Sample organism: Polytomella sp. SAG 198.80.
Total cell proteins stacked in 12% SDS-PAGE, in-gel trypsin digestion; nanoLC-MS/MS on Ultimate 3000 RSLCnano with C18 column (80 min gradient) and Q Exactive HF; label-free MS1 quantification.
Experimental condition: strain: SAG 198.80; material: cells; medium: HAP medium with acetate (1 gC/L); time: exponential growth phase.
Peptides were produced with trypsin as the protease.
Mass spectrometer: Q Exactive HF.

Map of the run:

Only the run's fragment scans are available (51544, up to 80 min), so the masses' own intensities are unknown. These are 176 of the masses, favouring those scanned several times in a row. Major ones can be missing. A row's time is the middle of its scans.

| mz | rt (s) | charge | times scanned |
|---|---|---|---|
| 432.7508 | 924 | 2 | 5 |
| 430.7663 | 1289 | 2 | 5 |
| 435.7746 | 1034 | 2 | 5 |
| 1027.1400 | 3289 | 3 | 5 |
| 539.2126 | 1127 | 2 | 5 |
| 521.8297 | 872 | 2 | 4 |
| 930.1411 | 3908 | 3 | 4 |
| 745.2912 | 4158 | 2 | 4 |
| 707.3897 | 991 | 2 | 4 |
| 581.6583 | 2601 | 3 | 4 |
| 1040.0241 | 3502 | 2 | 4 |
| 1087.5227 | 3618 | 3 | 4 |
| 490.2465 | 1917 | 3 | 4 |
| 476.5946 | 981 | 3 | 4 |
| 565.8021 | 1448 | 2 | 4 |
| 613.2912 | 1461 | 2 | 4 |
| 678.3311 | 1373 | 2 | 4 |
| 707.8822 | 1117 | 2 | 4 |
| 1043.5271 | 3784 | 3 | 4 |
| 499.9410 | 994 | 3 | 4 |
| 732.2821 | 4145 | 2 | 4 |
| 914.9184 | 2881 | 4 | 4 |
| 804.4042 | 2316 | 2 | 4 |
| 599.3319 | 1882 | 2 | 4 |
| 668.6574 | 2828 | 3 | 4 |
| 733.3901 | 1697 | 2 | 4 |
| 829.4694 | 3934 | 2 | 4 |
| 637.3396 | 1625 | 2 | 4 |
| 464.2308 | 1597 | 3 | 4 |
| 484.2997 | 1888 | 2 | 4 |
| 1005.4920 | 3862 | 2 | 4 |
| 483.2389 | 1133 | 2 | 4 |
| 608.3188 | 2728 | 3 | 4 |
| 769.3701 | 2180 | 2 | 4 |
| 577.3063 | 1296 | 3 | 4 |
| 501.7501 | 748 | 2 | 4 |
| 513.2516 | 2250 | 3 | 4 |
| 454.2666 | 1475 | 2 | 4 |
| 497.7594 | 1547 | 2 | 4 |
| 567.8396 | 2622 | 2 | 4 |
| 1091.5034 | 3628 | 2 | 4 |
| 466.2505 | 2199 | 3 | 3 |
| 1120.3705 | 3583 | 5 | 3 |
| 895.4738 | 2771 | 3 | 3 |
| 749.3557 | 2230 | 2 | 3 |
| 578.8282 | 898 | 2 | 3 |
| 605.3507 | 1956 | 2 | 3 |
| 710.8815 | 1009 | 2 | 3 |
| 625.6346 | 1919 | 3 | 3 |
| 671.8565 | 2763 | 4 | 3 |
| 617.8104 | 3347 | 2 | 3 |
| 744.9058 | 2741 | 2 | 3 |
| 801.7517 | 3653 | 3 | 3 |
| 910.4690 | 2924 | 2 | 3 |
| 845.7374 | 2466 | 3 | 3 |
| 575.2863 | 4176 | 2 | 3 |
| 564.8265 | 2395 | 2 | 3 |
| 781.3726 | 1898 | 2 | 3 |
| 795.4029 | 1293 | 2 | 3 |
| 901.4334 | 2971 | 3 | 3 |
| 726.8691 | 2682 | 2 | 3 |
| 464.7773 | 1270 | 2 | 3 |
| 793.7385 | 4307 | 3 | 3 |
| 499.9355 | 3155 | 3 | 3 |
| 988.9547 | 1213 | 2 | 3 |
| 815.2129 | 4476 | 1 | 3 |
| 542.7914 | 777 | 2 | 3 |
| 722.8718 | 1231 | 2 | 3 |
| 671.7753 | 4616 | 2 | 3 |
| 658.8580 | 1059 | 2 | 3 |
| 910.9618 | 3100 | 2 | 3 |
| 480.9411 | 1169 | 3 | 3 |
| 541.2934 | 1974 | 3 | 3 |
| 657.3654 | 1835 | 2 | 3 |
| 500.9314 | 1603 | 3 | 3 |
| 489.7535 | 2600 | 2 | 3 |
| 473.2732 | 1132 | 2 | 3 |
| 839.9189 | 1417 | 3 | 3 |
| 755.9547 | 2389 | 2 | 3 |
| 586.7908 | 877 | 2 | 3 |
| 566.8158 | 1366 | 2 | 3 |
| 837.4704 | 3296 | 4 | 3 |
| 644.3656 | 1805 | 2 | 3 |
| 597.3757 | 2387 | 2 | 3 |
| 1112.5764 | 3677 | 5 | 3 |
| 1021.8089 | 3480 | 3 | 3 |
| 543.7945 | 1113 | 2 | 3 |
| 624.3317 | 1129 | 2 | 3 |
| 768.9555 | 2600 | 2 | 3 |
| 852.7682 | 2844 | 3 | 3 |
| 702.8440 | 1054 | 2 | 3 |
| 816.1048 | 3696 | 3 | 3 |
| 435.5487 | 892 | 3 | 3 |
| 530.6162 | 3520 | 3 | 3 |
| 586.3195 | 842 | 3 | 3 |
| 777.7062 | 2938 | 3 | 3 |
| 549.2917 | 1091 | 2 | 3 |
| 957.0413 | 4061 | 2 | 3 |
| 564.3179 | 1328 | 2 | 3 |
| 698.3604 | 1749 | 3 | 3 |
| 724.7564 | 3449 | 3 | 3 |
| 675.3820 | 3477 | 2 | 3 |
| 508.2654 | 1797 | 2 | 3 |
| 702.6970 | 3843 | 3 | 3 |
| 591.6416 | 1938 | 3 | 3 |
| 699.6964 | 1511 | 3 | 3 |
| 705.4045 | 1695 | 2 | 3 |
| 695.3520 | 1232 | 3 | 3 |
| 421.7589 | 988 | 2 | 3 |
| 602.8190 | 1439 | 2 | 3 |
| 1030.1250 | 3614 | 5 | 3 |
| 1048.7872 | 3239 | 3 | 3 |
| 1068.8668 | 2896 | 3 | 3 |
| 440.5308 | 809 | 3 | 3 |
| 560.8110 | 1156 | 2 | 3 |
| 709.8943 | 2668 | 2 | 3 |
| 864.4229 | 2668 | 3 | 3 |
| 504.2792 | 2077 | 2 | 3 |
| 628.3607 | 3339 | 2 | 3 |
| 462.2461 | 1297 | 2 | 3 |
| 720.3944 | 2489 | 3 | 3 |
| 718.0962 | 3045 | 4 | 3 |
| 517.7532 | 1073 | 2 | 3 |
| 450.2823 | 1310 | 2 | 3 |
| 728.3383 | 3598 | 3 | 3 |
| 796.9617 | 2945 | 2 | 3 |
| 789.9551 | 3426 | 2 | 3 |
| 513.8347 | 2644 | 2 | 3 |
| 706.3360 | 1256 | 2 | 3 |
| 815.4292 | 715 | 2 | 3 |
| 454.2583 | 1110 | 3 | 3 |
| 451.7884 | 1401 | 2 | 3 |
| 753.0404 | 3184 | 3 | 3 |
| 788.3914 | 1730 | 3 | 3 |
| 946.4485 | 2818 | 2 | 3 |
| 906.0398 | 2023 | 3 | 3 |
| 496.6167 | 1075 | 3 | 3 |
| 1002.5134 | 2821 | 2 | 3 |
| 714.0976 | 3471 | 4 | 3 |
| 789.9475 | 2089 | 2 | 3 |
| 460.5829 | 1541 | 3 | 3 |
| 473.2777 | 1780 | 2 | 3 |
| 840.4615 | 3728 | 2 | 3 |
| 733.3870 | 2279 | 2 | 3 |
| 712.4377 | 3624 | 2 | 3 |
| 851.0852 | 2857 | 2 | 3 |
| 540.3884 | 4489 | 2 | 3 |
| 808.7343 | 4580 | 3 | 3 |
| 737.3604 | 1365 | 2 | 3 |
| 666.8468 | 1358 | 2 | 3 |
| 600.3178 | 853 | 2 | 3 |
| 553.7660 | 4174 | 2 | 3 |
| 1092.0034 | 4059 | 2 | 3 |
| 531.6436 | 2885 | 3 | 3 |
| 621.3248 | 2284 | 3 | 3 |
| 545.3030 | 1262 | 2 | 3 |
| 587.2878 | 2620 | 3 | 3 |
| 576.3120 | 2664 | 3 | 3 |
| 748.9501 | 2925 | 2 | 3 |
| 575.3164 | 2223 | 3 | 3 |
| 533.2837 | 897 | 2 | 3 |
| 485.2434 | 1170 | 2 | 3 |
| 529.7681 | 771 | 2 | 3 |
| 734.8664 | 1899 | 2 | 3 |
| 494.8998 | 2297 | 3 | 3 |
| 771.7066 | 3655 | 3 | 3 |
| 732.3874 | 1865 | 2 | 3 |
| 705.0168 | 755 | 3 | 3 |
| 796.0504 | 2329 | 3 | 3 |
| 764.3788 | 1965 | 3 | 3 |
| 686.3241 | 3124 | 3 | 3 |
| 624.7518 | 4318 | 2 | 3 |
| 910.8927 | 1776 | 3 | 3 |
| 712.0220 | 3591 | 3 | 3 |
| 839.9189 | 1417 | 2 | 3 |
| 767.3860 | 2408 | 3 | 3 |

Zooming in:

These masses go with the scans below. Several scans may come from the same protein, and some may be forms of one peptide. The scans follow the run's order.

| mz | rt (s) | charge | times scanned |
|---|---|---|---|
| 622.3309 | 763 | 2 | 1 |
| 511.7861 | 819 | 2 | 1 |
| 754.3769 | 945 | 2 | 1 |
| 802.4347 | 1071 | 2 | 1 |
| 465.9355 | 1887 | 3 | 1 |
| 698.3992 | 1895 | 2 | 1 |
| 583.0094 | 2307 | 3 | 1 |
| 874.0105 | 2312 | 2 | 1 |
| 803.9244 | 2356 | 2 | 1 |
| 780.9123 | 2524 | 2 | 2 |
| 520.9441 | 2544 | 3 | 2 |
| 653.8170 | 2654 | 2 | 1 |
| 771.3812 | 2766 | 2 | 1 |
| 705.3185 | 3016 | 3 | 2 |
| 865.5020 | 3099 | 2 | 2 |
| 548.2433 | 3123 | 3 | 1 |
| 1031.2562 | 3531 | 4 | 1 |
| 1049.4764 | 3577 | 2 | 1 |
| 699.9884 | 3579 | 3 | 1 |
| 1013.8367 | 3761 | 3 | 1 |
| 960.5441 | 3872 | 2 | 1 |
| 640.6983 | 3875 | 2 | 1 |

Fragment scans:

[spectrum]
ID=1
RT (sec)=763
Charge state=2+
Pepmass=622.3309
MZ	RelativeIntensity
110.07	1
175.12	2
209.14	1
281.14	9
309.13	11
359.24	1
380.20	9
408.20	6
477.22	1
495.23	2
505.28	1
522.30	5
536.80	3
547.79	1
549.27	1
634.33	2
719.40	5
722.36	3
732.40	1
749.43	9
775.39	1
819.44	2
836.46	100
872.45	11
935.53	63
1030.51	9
Ions assigned:
mz,ion
836.46,y7
935.53,y8
309.13,b4
749.43,y6
380.20,a5
281.14,a4
408.20,b5
522.30,y4
536.80,y9++
722.36,b8
175.12,y1
819.44,y7-NH3
495.23,b6
477.22,b6-H2O
110.07,imm(H)
732.40,y6-NH3
505.28,y4-NH3
359.24,y3
Candidate peptides:
- GGGHVSQVYALR, 99%

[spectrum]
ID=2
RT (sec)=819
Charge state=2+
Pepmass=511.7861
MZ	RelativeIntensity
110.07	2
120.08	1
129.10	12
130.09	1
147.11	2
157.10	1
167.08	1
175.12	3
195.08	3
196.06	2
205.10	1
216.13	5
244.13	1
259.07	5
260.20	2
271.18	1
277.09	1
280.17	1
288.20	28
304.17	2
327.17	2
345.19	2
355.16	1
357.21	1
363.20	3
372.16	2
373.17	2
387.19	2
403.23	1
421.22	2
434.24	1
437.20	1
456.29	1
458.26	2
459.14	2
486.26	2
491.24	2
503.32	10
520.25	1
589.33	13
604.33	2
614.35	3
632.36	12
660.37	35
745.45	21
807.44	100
Ions assigned:
mz,ion
807.44,y7
660.37,y6
288.20,y2
589.33,y5
216.13,b2
175.12,y1
363.20,b3
373.17,int(ASVD)
345.19,b3-H2O
403.23,y3
271.18,y2-NH3
120.08,imm(F)
434.24,b4
Candidate peptides:
- SKFASVDIR, 99%

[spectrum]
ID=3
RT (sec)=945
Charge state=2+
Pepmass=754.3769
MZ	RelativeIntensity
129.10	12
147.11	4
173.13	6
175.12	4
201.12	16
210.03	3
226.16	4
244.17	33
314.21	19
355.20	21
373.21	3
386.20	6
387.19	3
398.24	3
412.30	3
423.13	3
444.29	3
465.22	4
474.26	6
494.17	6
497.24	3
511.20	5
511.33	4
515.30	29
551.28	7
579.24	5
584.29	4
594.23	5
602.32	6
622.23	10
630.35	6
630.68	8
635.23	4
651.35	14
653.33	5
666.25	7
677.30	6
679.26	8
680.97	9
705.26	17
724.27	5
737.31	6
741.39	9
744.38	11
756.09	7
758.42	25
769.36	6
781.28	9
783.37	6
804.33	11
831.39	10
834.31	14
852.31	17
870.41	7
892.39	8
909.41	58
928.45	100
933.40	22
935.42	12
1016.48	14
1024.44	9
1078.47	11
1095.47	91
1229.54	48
Ions assigned:
mz,ion
1095.47,y9
909.41,y7
244.17,y2
758.42,y6
355.20,y3-H2O
314.21,b3
201.12,b2
1016.48,b9-H2O
129.10,y1-H2O
1024.44,y8
741.39,y6-NH3
892.39,y7-NH3
602.32,y5
173.13,a2
494.17,int(ADC[Trioxidation]R)
474.26,y4
147.11,y1
226.16,y2-H2O
373.21,y3
423.13,int(DC[Trioxidation]R)
Candidate peptides:
- SLLVADC[Trioxidation]RQTEPK, 90%

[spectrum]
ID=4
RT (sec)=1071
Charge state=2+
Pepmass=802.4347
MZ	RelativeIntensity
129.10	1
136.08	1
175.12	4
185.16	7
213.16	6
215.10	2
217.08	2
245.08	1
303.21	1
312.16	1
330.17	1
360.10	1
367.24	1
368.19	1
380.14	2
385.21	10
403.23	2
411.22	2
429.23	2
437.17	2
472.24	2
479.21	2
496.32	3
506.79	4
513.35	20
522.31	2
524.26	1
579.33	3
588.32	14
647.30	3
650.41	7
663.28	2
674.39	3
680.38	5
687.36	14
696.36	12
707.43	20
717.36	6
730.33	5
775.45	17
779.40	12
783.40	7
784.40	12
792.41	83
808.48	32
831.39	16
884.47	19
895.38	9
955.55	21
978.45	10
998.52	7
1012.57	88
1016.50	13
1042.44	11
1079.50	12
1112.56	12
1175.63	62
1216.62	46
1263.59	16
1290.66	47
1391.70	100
Ions assigned:
mz,ion
1391.70,y12
1012.57,y9
1175.63,y10
1290.66,y11
808.48,y7
955.55,y8
707.43,y6
513.35,y4
588.32,y10++
696.36,y12++
185.16,a2
650.41,y5
213.16,b2
506.79,y9++
496.32,y4-NH3
380.14,int(TDY)
217.08,int(TD)
437.17,int(TDYG)
411.22,b4-H2O
429.23,b4
136.08,imm(Y)
303.21,y2
330.17,int(LTD)
312.16,int(LTD-H2O)
367.24,int(PLR)
129.10,y1-H2O
Candidate peptides:
- VLTDYGFTGHPLRK, 99%

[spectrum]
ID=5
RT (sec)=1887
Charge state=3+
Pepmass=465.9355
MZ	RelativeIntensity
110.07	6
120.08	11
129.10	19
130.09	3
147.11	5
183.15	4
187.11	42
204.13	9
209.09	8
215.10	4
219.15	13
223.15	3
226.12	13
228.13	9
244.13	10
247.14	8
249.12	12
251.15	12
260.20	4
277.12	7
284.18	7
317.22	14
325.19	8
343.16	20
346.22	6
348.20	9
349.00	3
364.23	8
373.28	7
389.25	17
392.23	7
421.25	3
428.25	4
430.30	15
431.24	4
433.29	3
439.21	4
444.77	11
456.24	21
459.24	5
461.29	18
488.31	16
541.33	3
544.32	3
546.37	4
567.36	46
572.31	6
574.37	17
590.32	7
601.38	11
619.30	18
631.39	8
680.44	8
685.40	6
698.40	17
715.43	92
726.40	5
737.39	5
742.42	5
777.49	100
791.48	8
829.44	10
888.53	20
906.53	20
Ions assigned:
mz,ion
777.49,y7
567.36,y5
187.11,y2-NH3
888.53,y8-H2O
906.53,y8
129.10,y1-H2O
619.30,b5
461.29,int(PIHL)
389.25,y7++
574.37,int(PIHLL)
698.40,parent++
430.30,y4
317.22,y3
219.15,int(VF-CO)
226.12,b2-H2O
251.15,int(IH)
249.12,int(FE-CO)
120.08,imm(F)
444.77,y8-H2O++
829.44,b7
244.13,b2
204.13,y2
348.20,int(PIH)
680.44,y6
631.39,int(PIHLLG)
364.23,int(IHL)
325.19,b3-H2O
247.14,int(VF)
277.12,int(FE)
284.18,y5++
110.07,imm(H)
147.11,y1
421.25,int(HLLG)
130.09,y1-NH3
223.15,int(IH-CO)
Candidate peptides:
- DKVFEPIHLLGK, 99%

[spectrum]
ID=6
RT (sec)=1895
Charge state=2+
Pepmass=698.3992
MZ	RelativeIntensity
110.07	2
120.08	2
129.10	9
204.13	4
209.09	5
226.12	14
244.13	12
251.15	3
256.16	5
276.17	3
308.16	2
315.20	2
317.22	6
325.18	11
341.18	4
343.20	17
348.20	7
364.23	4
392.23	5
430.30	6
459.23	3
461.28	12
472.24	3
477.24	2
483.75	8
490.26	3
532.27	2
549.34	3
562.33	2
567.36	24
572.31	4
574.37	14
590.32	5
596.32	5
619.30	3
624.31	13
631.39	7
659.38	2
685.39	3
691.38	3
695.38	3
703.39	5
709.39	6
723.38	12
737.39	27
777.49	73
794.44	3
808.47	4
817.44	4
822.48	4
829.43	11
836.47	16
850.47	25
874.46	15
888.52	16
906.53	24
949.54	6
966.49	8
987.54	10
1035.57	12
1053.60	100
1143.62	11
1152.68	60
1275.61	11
Same neutral mass as scan 5, at another charge and at about the same time. Recurring here: that scan's b5, b7, y2, y3, y4, y5, y7 and y8.
Ions assigned:
mz,ion
1053.60,y9
777.49,y7
1152.68,y10
906.53,y8
567.36,y5
343.20,b3
888.52,y8-H2O
574.37,int(PIHLL)
226.12,b2-H2O
461.28,int(PIHL)
244.13,b2
325.18,b3-H2O
829.43,b7
129.10,y1-H2O
483.75,b8++
348.20,int(PIH)
631.39,int(PIHLLG)
317.22,y3
430.30,y4
364.23,int(IHL)
204.13,y2
251.15,int(IH)
619.30,b5
490.26,b4
120.08,imm(F)
315.20,a3
110.07,imm(H)
477.24,int(EPIH)
Candidate peptides:
- DKVFEPIHLLGK, 99%

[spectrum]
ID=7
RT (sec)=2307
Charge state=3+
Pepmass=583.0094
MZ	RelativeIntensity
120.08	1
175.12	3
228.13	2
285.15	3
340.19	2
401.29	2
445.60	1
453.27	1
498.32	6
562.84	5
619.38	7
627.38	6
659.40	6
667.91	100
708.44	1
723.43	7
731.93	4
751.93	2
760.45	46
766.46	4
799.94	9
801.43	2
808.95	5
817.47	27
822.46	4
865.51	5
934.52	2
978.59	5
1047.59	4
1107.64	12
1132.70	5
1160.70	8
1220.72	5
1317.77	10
Ions assigned:
mz,ion
667.91,y11++
760.45,y13++
817.47,y14++
1107.64,y9-NH3
723.43,y12-NH3++
619.38,y10++
659.40,y11-NH3++
498.32,y8++
627.38,y5
1220.72,y10-NH3
808.95,y14-NH3++
562.84,y9++
285.15,b3
175.12,y1
340.19,int(PLE)
228.13,b2
401.29,y3
751.93,y13-NH3++
453.27,int(PLEL)
708.44,int(PLELVR)
Candidate peptides:
- LNGQPLELVRPELLR, 99%

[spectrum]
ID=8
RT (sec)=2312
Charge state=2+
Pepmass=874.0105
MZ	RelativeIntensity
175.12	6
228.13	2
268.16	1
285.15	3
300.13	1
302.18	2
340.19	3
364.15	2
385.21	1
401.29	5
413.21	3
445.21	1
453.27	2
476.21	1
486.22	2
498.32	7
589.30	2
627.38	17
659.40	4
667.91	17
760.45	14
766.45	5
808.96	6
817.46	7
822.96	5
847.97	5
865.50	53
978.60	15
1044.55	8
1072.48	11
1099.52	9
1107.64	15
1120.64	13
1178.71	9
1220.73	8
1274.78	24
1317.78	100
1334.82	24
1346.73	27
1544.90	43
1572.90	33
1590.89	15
The same neutral mass as scan 7, at another charge and at about the same time. Shared peaks include scan 7's b3, y1, y3, y5, y8++, y11++, y13++ and y14++.
Ions assigned:
mz,ion
1317.78,y11-NH3
865.50,parent-NH3++
1544.90,a14
1572.90,b14
1346.73,b12
1334.82,y11
667.91,y11++
627.38,y5
978.60,y8-NH3
1107.64,y9-NH3
760.45,y13++
1120.64,b10
1220.73,y10-NH3
498.32,y8++
817.46,y14++
175.12,y1
808.96,y14-NH3++
766.45,y6-NH3
401.29,y3
659.40,y11-NH3++
413.21,b4
285.15,b3
340.19,int(PLE)
228.13,b2
453.27,int(PLEL)
300.13,int(NGQ)
Candidate peptides:
- LNGQPLELVRPELLR, 99%

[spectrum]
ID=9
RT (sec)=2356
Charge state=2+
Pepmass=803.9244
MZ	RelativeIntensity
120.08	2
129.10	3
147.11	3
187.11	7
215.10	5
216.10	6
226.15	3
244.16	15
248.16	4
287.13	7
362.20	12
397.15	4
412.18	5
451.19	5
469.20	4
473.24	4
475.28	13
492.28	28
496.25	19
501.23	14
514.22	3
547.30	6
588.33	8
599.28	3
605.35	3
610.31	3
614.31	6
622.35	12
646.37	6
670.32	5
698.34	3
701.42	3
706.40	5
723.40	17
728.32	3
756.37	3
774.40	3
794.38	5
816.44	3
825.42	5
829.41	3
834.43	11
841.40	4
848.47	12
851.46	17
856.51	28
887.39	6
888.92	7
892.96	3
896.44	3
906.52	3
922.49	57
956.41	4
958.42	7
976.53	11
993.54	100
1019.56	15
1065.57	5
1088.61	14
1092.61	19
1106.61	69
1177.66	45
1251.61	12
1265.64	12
Ions assigned: none made
Candidate peptides: no peptide assigned

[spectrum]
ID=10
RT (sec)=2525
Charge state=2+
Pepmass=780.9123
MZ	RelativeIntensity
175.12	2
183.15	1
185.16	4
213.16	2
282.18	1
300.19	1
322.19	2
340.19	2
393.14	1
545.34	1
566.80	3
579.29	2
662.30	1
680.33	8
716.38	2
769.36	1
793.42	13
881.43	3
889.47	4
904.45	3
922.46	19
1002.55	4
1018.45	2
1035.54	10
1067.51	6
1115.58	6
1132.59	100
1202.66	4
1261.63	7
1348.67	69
Ions assigned:
mz,ion
1132.59,y9
1348.67,y11
922.46,y7
793.42,y6
1035.54,y8
680.33,y5
1261.63,y10
185.16,a2
566.80,y9++
904.45,y7-H2O
213.16,b2
175.12,y1
322.19,y2
340.19,int(EPL)
579.29,y4
282.18,b3-H2O
300.19,b3
Candidate peptides:
- VISEPLELTQEFR, 99%

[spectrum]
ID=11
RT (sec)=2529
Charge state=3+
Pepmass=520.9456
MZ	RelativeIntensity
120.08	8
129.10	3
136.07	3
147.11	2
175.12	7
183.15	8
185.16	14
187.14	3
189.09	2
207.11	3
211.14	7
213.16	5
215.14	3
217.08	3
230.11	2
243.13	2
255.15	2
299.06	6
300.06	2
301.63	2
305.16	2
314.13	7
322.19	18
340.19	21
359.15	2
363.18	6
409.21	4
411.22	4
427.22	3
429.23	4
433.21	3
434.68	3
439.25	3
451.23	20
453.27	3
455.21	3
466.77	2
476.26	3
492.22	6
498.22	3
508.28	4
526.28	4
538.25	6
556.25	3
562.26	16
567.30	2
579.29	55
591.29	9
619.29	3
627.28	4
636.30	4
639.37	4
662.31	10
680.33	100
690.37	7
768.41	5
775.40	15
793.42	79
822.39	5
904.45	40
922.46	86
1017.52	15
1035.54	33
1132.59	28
The same neutral mass as scan 10, in a different charge state and at about the same time. Shared peaks include that scan's y1, y2, y4, y5, y6, y7, y8 and y9.
Ions assigned:
mz,ion
680.33,y5
922.46,y7
793.42,y6
579.29,y4
904.45,y7-H2O
1035.54,y8
1132.59,y9
340.19,int(EPL)
451.23,y3
322.19,y2
562.26,y4-NH3
775.40,y6-H2O
1017.52,y8-H2O
185.16,a2
183.15,int(PL-CO)
120.08,imm(F)
175.12,y1
314.13,int(SEP)
211.14,int(PL)
213.16,b2
768.41,b7
429.23,b4
639.37,b6
508.28,b5-H2O
411.22,b4-H2O
526.28,b5
453.27,int(PLEL)
215.14,int(LT)
433.21,y3-H2O
217.08,int(SE)
187.14,int(LT-CO)
427.22,int(ISEP)
230.11,int(TQ)
243.13,int(LE)
359.15,int(TQE)
189.09,int(SE-CO)
305.16,y2-NH3
Candidate peptides:
- VISEPLELTQEFR, 99%

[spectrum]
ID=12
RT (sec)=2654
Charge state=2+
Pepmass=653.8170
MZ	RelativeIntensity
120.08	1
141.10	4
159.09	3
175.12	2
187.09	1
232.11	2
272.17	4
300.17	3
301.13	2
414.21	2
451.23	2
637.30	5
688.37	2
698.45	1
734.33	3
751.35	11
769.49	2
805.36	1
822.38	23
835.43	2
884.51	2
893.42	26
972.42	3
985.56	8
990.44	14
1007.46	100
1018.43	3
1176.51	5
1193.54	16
Ions assigned:
mz,ion
1007.46,y8
893.42,y7
822.38,y6
1193.54,y9
990.44,y8-NH3
751.35,y5
1176.51,y9-NH3
637.30,y4
272.17,a2
300.17,b2
734.33,y5-NH3
159.09,imm(W)
175.12,y1
451.23,y3
414.21,b3
301.13,int(WN)
805.36,y6-NH3
120.08,imm(F)
Candidate peptides:
- IWNAANWFER, 99%

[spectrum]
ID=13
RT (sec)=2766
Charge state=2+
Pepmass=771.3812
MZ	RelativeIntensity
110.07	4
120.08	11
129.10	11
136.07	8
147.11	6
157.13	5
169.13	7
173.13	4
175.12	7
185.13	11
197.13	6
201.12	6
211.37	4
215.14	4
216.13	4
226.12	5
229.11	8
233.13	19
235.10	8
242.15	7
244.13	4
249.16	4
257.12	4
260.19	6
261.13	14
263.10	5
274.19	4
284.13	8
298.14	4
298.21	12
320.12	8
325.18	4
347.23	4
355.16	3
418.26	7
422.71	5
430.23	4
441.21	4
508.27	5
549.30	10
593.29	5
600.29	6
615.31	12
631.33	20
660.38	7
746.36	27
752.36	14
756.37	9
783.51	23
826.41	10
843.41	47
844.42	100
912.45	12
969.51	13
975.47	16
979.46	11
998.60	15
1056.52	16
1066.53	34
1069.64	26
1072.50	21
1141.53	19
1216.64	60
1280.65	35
Ions assigned: none made
Candidate peptides: unidentified

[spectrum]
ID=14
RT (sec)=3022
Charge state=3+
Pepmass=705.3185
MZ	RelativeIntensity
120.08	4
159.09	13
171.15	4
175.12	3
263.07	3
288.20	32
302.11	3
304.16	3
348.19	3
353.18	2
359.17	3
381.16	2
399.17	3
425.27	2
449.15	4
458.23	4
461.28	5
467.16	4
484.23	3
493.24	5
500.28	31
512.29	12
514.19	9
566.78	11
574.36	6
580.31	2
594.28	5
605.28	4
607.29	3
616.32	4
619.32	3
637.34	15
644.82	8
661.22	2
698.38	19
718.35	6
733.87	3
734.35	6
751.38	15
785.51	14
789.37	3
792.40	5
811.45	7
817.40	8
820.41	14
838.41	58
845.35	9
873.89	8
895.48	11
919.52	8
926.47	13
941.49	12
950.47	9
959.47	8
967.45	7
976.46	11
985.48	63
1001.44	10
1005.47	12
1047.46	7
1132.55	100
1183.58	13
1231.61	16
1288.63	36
Ions assigned:
mz,ion
1132.55,y9
985.48,y8
838.41,y7
1288.63,y11
288.20,y2
500.28,y4
1231.61,y10
751.38,y6
637.34,y5
820.41,y7-H2O
159.09,imm(W)
566.78,y9++
514.19,b4-H2O
644.82,y11++
718.35,y12++
734.35,y6-NH3
493.24,y8++
120.08,imm(F)
449.15,int(WDM[Oxidation])
616.32,y10++
175.12,y1
263.07,int(DM[Oxidation])
304.16,int(FGV)
399.17,b3-H2O
302.11,int(WD)
661.22,b5-H2O
Candidate peptides:
- ETWDM[Oxidation]FGVFFSNHPDLR, 99%

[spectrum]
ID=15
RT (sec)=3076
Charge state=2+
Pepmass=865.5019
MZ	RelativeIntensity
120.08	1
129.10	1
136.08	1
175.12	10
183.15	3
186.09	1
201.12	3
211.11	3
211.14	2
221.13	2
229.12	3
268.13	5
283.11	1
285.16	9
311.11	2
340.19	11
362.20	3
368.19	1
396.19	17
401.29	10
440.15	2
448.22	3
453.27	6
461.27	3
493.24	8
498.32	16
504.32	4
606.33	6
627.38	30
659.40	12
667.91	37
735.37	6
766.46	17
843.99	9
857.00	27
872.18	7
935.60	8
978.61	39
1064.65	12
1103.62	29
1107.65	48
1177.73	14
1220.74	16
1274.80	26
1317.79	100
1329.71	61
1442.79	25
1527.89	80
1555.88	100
Relative to scan 7, the neutral mass is about 17.02 Da lighter. Recurring here: that scan's y1, y3, y5, y8++ and y11++. Shifted by that mass: that scan's b3 to 268.13.
Ions assigned:
mz,ion
1555.88,b14
1317.79,y11-NH3
1527.89,a14
1329.71,b12
1107.65,y9-NH3
978.61,y8-NH3
667.91,y11++
627.38,y5
1103.62,b10
857.00,parent-NH3++
766.46,y6-NH3
396.19,b4
1220.74,y10-NH3
498.32,y8++
659.40,y11-NH3++
340.19,int(PLE)
175.12,y1
401.29,y3
493.24,b5
606.33,b6
453.27,int(PLEL)
735.37,b7
268.13,b3
211.11,b2
183.15,int(PL-CO)
211.14,int(PL)
368.19,a4
186.09,int(GQ)
Candidate peptides:
- LN[Ammonia-loss]GQPLELVRPELLR, 50%
- LNGQ[Ammonia-loss]PLELVRPELLR, 20%
Too few site-determining ions to place the modification firmly.

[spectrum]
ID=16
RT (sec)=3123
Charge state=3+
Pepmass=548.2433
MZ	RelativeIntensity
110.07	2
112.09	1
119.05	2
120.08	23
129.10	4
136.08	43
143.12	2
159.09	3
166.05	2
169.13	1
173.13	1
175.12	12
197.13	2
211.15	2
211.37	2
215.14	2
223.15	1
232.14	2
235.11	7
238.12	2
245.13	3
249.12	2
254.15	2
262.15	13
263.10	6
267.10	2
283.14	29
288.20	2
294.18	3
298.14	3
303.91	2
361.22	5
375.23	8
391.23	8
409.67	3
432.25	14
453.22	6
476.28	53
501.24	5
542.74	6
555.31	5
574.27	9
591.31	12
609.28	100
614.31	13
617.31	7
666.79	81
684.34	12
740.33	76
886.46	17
Ions assigned:
mz,ion
609.28,y10++
666.79,y11++
740.33,y12++
476.28,y4
136.08,imm(Y)
283.14,a2
120.08,imm(F)
262.15,y2
175.12,y1
375.23,y3
235.11,int(FS)
263.10,int(FD)
159.09,imm(W)
245.13,y2-NH3
215.14,int(TL)
197.13,int(TL-H2O)
112.09,imm(R-NH3)
Candidate peptides:
- YFDFSSPWDTLSR with a sodium ion in place of a proton (+21.982 Da); the site is not settled, 90%

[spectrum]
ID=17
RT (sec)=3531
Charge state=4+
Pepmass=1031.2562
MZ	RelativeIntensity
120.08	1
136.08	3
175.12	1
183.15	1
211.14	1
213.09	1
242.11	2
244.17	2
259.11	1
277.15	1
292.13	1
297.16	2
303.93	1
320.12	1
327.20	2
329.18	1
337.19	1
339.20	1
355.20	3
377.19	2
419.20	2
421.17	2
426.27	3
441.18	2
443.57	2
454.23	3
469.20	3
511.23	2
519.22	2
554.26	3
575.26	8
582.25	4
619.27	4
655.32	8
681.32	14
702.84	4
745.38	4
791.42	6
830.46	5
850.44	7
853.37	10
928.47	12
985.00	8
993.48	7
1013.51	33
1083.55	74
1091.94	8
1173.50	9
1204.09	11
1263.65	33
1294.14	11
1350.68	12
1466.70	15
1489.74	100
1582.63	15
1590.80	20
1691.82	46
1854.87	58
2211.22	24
Ions assigned:
mz,ion
1489.74,y12
1083.55,y18++
1854.87,y15
1691.82,y14
1013.51,y8
1263.65,y10
1590.80,y13
681.32,b6
853.37,b8
850.44,y7
745.38,y12++
582.25,b5
554.26,a5
136.08,imm(Y)
421.17,int(YQE)
292.13,int(YQ)
320.12,int(TM[Oxidation]A)
277.15,int(LY)
175.12,y1
120.08,imm(F)
Candidate peptides:
- YVTM[Oxidation]AVN[Deamidated]GPAQSSVLYQEPTIYTTPEHIYALC[Carbamidomethyl]AFLR selected as M+1, 85%

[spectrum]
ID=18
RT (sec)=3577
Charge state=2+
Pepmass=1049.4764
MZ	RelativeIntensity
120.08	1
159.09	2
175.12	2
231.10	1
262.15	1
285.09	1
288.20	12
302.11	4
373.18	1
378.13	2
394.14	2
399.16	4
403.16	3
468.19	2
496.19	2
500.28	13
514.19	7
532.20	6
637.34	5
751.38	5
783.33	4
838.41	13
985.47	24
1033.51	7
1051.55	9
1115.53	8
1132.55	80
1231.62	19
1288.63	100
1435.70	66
Relative to scan 14, this peptide measures about 16.00 Da lighter. Recurring here: that scan's y4, y5, y6, y7, y8, y9, y10 and y11.
Ions assigned:
mz,ion
1288.63,y11
1132.55,y9
1435.70,y12
985.47,y8
1231.62,y10
838.41,y7
500.28,y4
288.20,y2
1115.53,y9-NH3
514.19,b4-H2O
532.20,b4
637.34,y5
751.38,y6
302.11,int(WD)
399.16,b3-H2O
403.16,int(TWD)
159.09,imm(W)
175.12,y1
394.14,int(DMF)
231.10,b2
120.08,imm(F)
Candidate peptides:
- ETWDMFGVFFSNHPDLR, 99%

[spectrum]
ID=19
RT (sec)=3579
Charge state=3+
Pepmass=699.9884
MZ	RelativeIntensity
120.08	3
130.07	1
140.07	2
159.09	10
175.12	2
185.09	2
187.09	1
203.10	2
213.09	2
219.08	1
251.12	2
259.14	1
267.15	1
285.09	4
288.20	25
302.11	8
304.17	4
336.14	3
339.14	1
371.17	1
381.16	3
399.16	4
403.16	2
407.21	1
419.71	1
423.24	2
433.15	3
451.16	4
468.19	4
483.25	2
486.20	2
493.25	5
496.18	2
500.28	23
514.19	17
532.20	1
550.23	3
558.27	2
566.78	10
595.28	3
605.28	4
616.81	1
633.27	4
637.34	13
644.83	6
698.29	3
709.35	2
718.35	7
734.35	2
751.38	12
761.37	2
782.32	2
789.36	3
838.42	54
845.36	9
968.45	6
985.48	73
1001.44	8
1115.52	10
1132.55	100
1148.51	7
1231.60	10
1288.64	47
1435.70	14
Same neutral mass as scan 18, in a different charge state and at about the same time. Shared peaks include that scan's y5, y6, y7, y8, y9, y10, y11 and y12.
Ions assigned:
mz,ion
1132.55,y9
985.48,y8
838.42,y7
1288.64,y11
288.20,y2
500.28,y4
514.19,b4-H2O
1435.70,y12
637.34,y5
751.38,y6
1115.52,y9-NH3
566.78,y9++
1231.60,y10
159.09,imm(W)
302.11,int(WD)
718.35,y12++
968.45,y8-NH3
644.83,y11++
493.25,y8++
304.17,int(FGV)
451.16,int(DMFG)
399.16,b3-H2O
120.08,imm(F)
336.14,int(MFG)
433.15,int(WDM)
558.27,y9-NH3++
403.16,int(TWD)
734.35,y6-NH3
213.09,b2-H2O
709.35,y12-H2O++
175.12,y1
483.25,y4-NH3
203.10,a2
532.20,b4
339.14,int(SNH)
419.71,y7++
Candidate peptides:
- ETWDMFGVFFSNHPDLR, 99%

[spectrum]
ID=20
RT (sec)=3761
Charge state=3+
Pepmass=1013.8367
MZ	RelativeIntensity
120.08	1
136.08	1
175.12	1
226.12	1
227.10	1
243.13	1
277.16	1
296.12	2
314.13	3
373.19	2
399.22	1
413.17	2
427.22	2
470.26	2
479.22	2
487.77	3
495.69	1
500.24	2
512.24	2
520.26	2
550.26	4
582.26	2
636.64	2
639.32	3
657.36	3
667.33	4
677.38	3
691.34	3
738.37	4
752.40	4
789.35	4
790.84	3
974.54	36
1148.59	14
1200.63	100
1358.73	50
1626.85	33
Ions assigned:
mz,ion
1200.63,y11
974.54,y9
1626.85,y15
789.35,b7
314.13,int(PSE)
487.77,y9++
677.38,y6
657.36,y12++
512.24,int(PADEV)
413.17,int(PADE)
296.12,int(PSE-H2O)
427.22,int(PSEL)
120.08,imm(F)
175.12,y1
227.10,int(PE)
243.13,int(EL)
Candidate peptides:
- DGTWTLDLPADEVPSELPEPSLGLNFAR, 90%

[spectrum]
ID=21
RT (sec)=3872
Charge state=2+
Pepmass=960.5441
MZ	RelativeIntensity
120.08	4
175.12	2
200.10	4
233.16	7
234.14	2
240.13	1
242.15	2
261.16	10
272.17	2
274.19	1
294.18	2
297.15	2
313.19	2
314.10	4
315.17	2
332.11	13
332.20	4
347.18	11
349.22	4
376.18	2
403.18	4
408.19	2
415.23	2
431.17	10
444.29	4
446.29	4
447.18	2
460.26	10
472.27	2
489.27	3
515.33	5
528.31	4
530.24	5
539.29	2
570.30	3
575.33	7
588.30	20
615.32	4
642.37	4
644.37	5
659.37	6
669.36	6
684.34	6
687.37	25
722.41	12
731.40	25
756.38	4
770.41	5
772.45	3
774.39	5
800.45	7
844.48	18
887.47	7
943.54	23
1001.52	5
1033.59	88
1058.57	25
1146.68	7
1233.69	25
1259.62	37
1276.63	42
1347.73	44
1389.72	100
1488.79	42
Ions assigned:
mz,ion
1033.59,y9
1347.73,y12
1233.69,y11
687.37,b6
588.30,int(PTLFE)
722.41,y6
261.16,b2
460.26,b4
1146.68,y10
575.33,y5
233.16,a2
446.29,y4
332.20,b3
120.08,imm(F)
489.27,int(LFEV)
376.18,int(FEV)
234.14,y2
313.19,int(AQI)
315.17,int(INS)
297.15,int(INS-H2O)
Candidate peptides:
- LFAQINSLPTLFEVISK, 99%

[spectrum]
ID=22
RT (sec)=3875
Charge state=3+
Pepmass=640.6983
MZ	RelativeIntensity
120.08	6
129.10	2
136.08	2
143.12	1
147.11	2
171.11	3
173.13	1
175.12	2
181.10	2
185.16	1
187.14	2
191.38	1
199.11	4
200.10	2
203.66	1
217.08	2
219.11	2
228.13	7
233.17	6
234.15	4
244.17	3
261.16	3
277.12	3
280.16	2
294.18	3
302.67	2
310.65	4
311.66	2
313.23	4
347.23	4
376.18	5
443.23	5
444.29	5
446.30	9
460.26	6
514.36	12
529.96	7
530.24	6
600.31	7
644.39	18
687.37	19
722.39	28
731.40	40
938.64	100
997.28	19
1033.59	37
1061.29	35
The same neutral mass as scan 21, at another charge and at about the same time. The peaks in common include that scan's b2, b4, b6, y2, y4 and y9.
Ions assigned:
mz,ion
1033.59,y9
722.39,y6
687.37,b6
446.30,y4
233.17,a2
460.26,b4
120.08,imm(F)
376.18,int(FEV)
443.23,b4-NH3
347.23,y3
234.15,y2
261.16,b2
147.11,y1
129.10,y1-H2O
Candidate peptides:
- LFAQINSLPTLFEVISK, 99%

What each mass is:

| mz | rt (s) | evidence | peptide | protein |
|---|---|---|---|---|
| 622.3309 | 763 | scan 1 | GGGHVSQVYALR | Small ribosomal subunit protein uS9c (A0A6U0XC29) |
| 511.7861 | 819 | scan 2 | SKFASVDIR | Small ribosomal subunit protein uS9c (A0A6U0XC29) |
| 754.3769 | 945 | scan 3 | SLLVADC[Trioxidation]RQTEPK | Small ribosomal subunit protein uS9c (A0A6U0XC29) |
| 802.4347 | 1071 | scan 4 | VLTDYGFTGHPLRK | NADH:ubiquinone oxidoreductase 30kDa subunit domain-containing protein (A0A7S0VFV2) |
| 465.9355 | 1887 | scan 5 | DKVFEPIHLLGK | Small ribosomal subunit protein uS9c (A0A6U0XC29) |
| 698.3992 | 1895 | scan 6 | DKVFEPIHLLGK | Small ribosomal subunit protein uS9c (A0A6U0XC29) |
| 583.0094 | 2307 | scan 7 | LNGQPLELVRPELLR | Small ribosomal subunit protein uS9c (A0A6U0XC29) |
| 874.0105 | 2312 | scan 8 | LNGQPLELVRPELLR | Small ribosomal subunit protein uS9c (A0A6U0XC29) |
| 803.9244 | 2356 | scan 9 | unknown | - |
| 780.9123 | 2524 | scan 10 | VISEPLELTQEFR | NADH:ubiquinone oxidoreductase 30kDa subunit domain-containing protein (A0A7S0VFV2) |
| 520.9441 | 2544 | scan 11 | VISEPLELTQEFR | NADH:ubiquinone oxidoreductase 30kDa subunit domain-containing protein (A0A7S0VFV2) |
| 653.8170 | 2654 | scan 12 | IWNAANWFER | NADH:ubiquinone oxidoreductase 30kDa subunit domain-containing protein (A0A7S0VFV2) |
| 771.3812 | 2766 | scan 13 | unknown | - |
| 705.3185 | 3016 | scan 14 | ETWDM[Oxidation]FGVFFSNHPDLR | NADH:ubiquinone oxidoreductase 30kDa subunit domain-containing protein (A0A7S0VFV2) |
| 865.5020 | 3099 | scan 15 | LN[Ammonia-loss]GQPLELVRPELLR (uncertain) | Small ribosomal subunit protein uS9c (A0A6U0XC29), if the peptide is right |
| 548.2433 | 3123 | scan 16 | YFDFSSPWDTLSR with a sodium ion in place of a proton (+21.982 Da) (unlocalised) | NADH:ubiquinone oxidoreductase 30kDa subunit domain-containing protein (A0A7S0VFV2) |
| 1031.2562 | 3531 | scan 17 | YVTM[Oxidation]AVN[Deamidated]GPAQSSVLYQEPTIYTTPEHIYALC[Carbamidomethyl]AFLR selected as M+1 | NADH:ubiquinone oxidoreductase 30kDa subunit domain-containing protein (A0A7S0VFV2) |
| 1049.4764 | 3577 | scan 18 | ETWDMFGVFFSNHPDLR | NADH:ubiquinone oxidoreductase 30kDa subunit domain-containing protein (A0A7S0VFV2) |
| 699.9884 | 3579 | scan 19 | ETWDMFGVFFSNHPDLR | NADH:ubiquinone oxidoreductase 30kDa subunit domain-containing protein (A0A7S0VFV2) |
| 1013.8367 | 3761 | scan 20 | DGTWTLDLPADEVPSELPEPSLGLNFAR | Alfin N-terminal domain-containing protein (A0A7S0YAB0) |
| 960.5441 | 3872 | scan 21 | LFAQINSLPTLFEVISK | Alfin N-terminal domain-containing protein (A0A7S0YAB0) |
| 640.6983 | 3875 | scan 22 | LFAQINSLPTLFEVISK | Alfin N-terminal domain-containing protein (A0A7S0YAB0) |

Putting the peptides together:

- Scans 1, 2, 3, 5, 6, 7 and 8: 5 peptides of Small ribosomal subunit protein uS9c (PPAR00522_LOCUS15566, A0A6U0XC29, Polytomella parva). These scans cover residues 35-70, 75-86 and 119-131 of its 147 residues. Scan 15 may belong here too.
- Scans 4, 10, 11, 12, 14, 16, 17, 18 and 19: 6 peptides of NADH:ubiquinone oxidoreductase 30kDa subunit domain-containing protein (PPAR00522_LOCUS17998, A0A7S0VFV2, Polytomella parva). These scans cover residues 68-103, 161-187, 189-202 and 221-246 of its 246 residues.
- Scans 20, 21 and 22: 2 peptides of Alfin N-terminal domain-containing protein (PPAR00522_LOCUS1895, A0A7S0YAB0, Polytomella parva). These scans cover residues 50-77 and 116-132 of its 237 residues.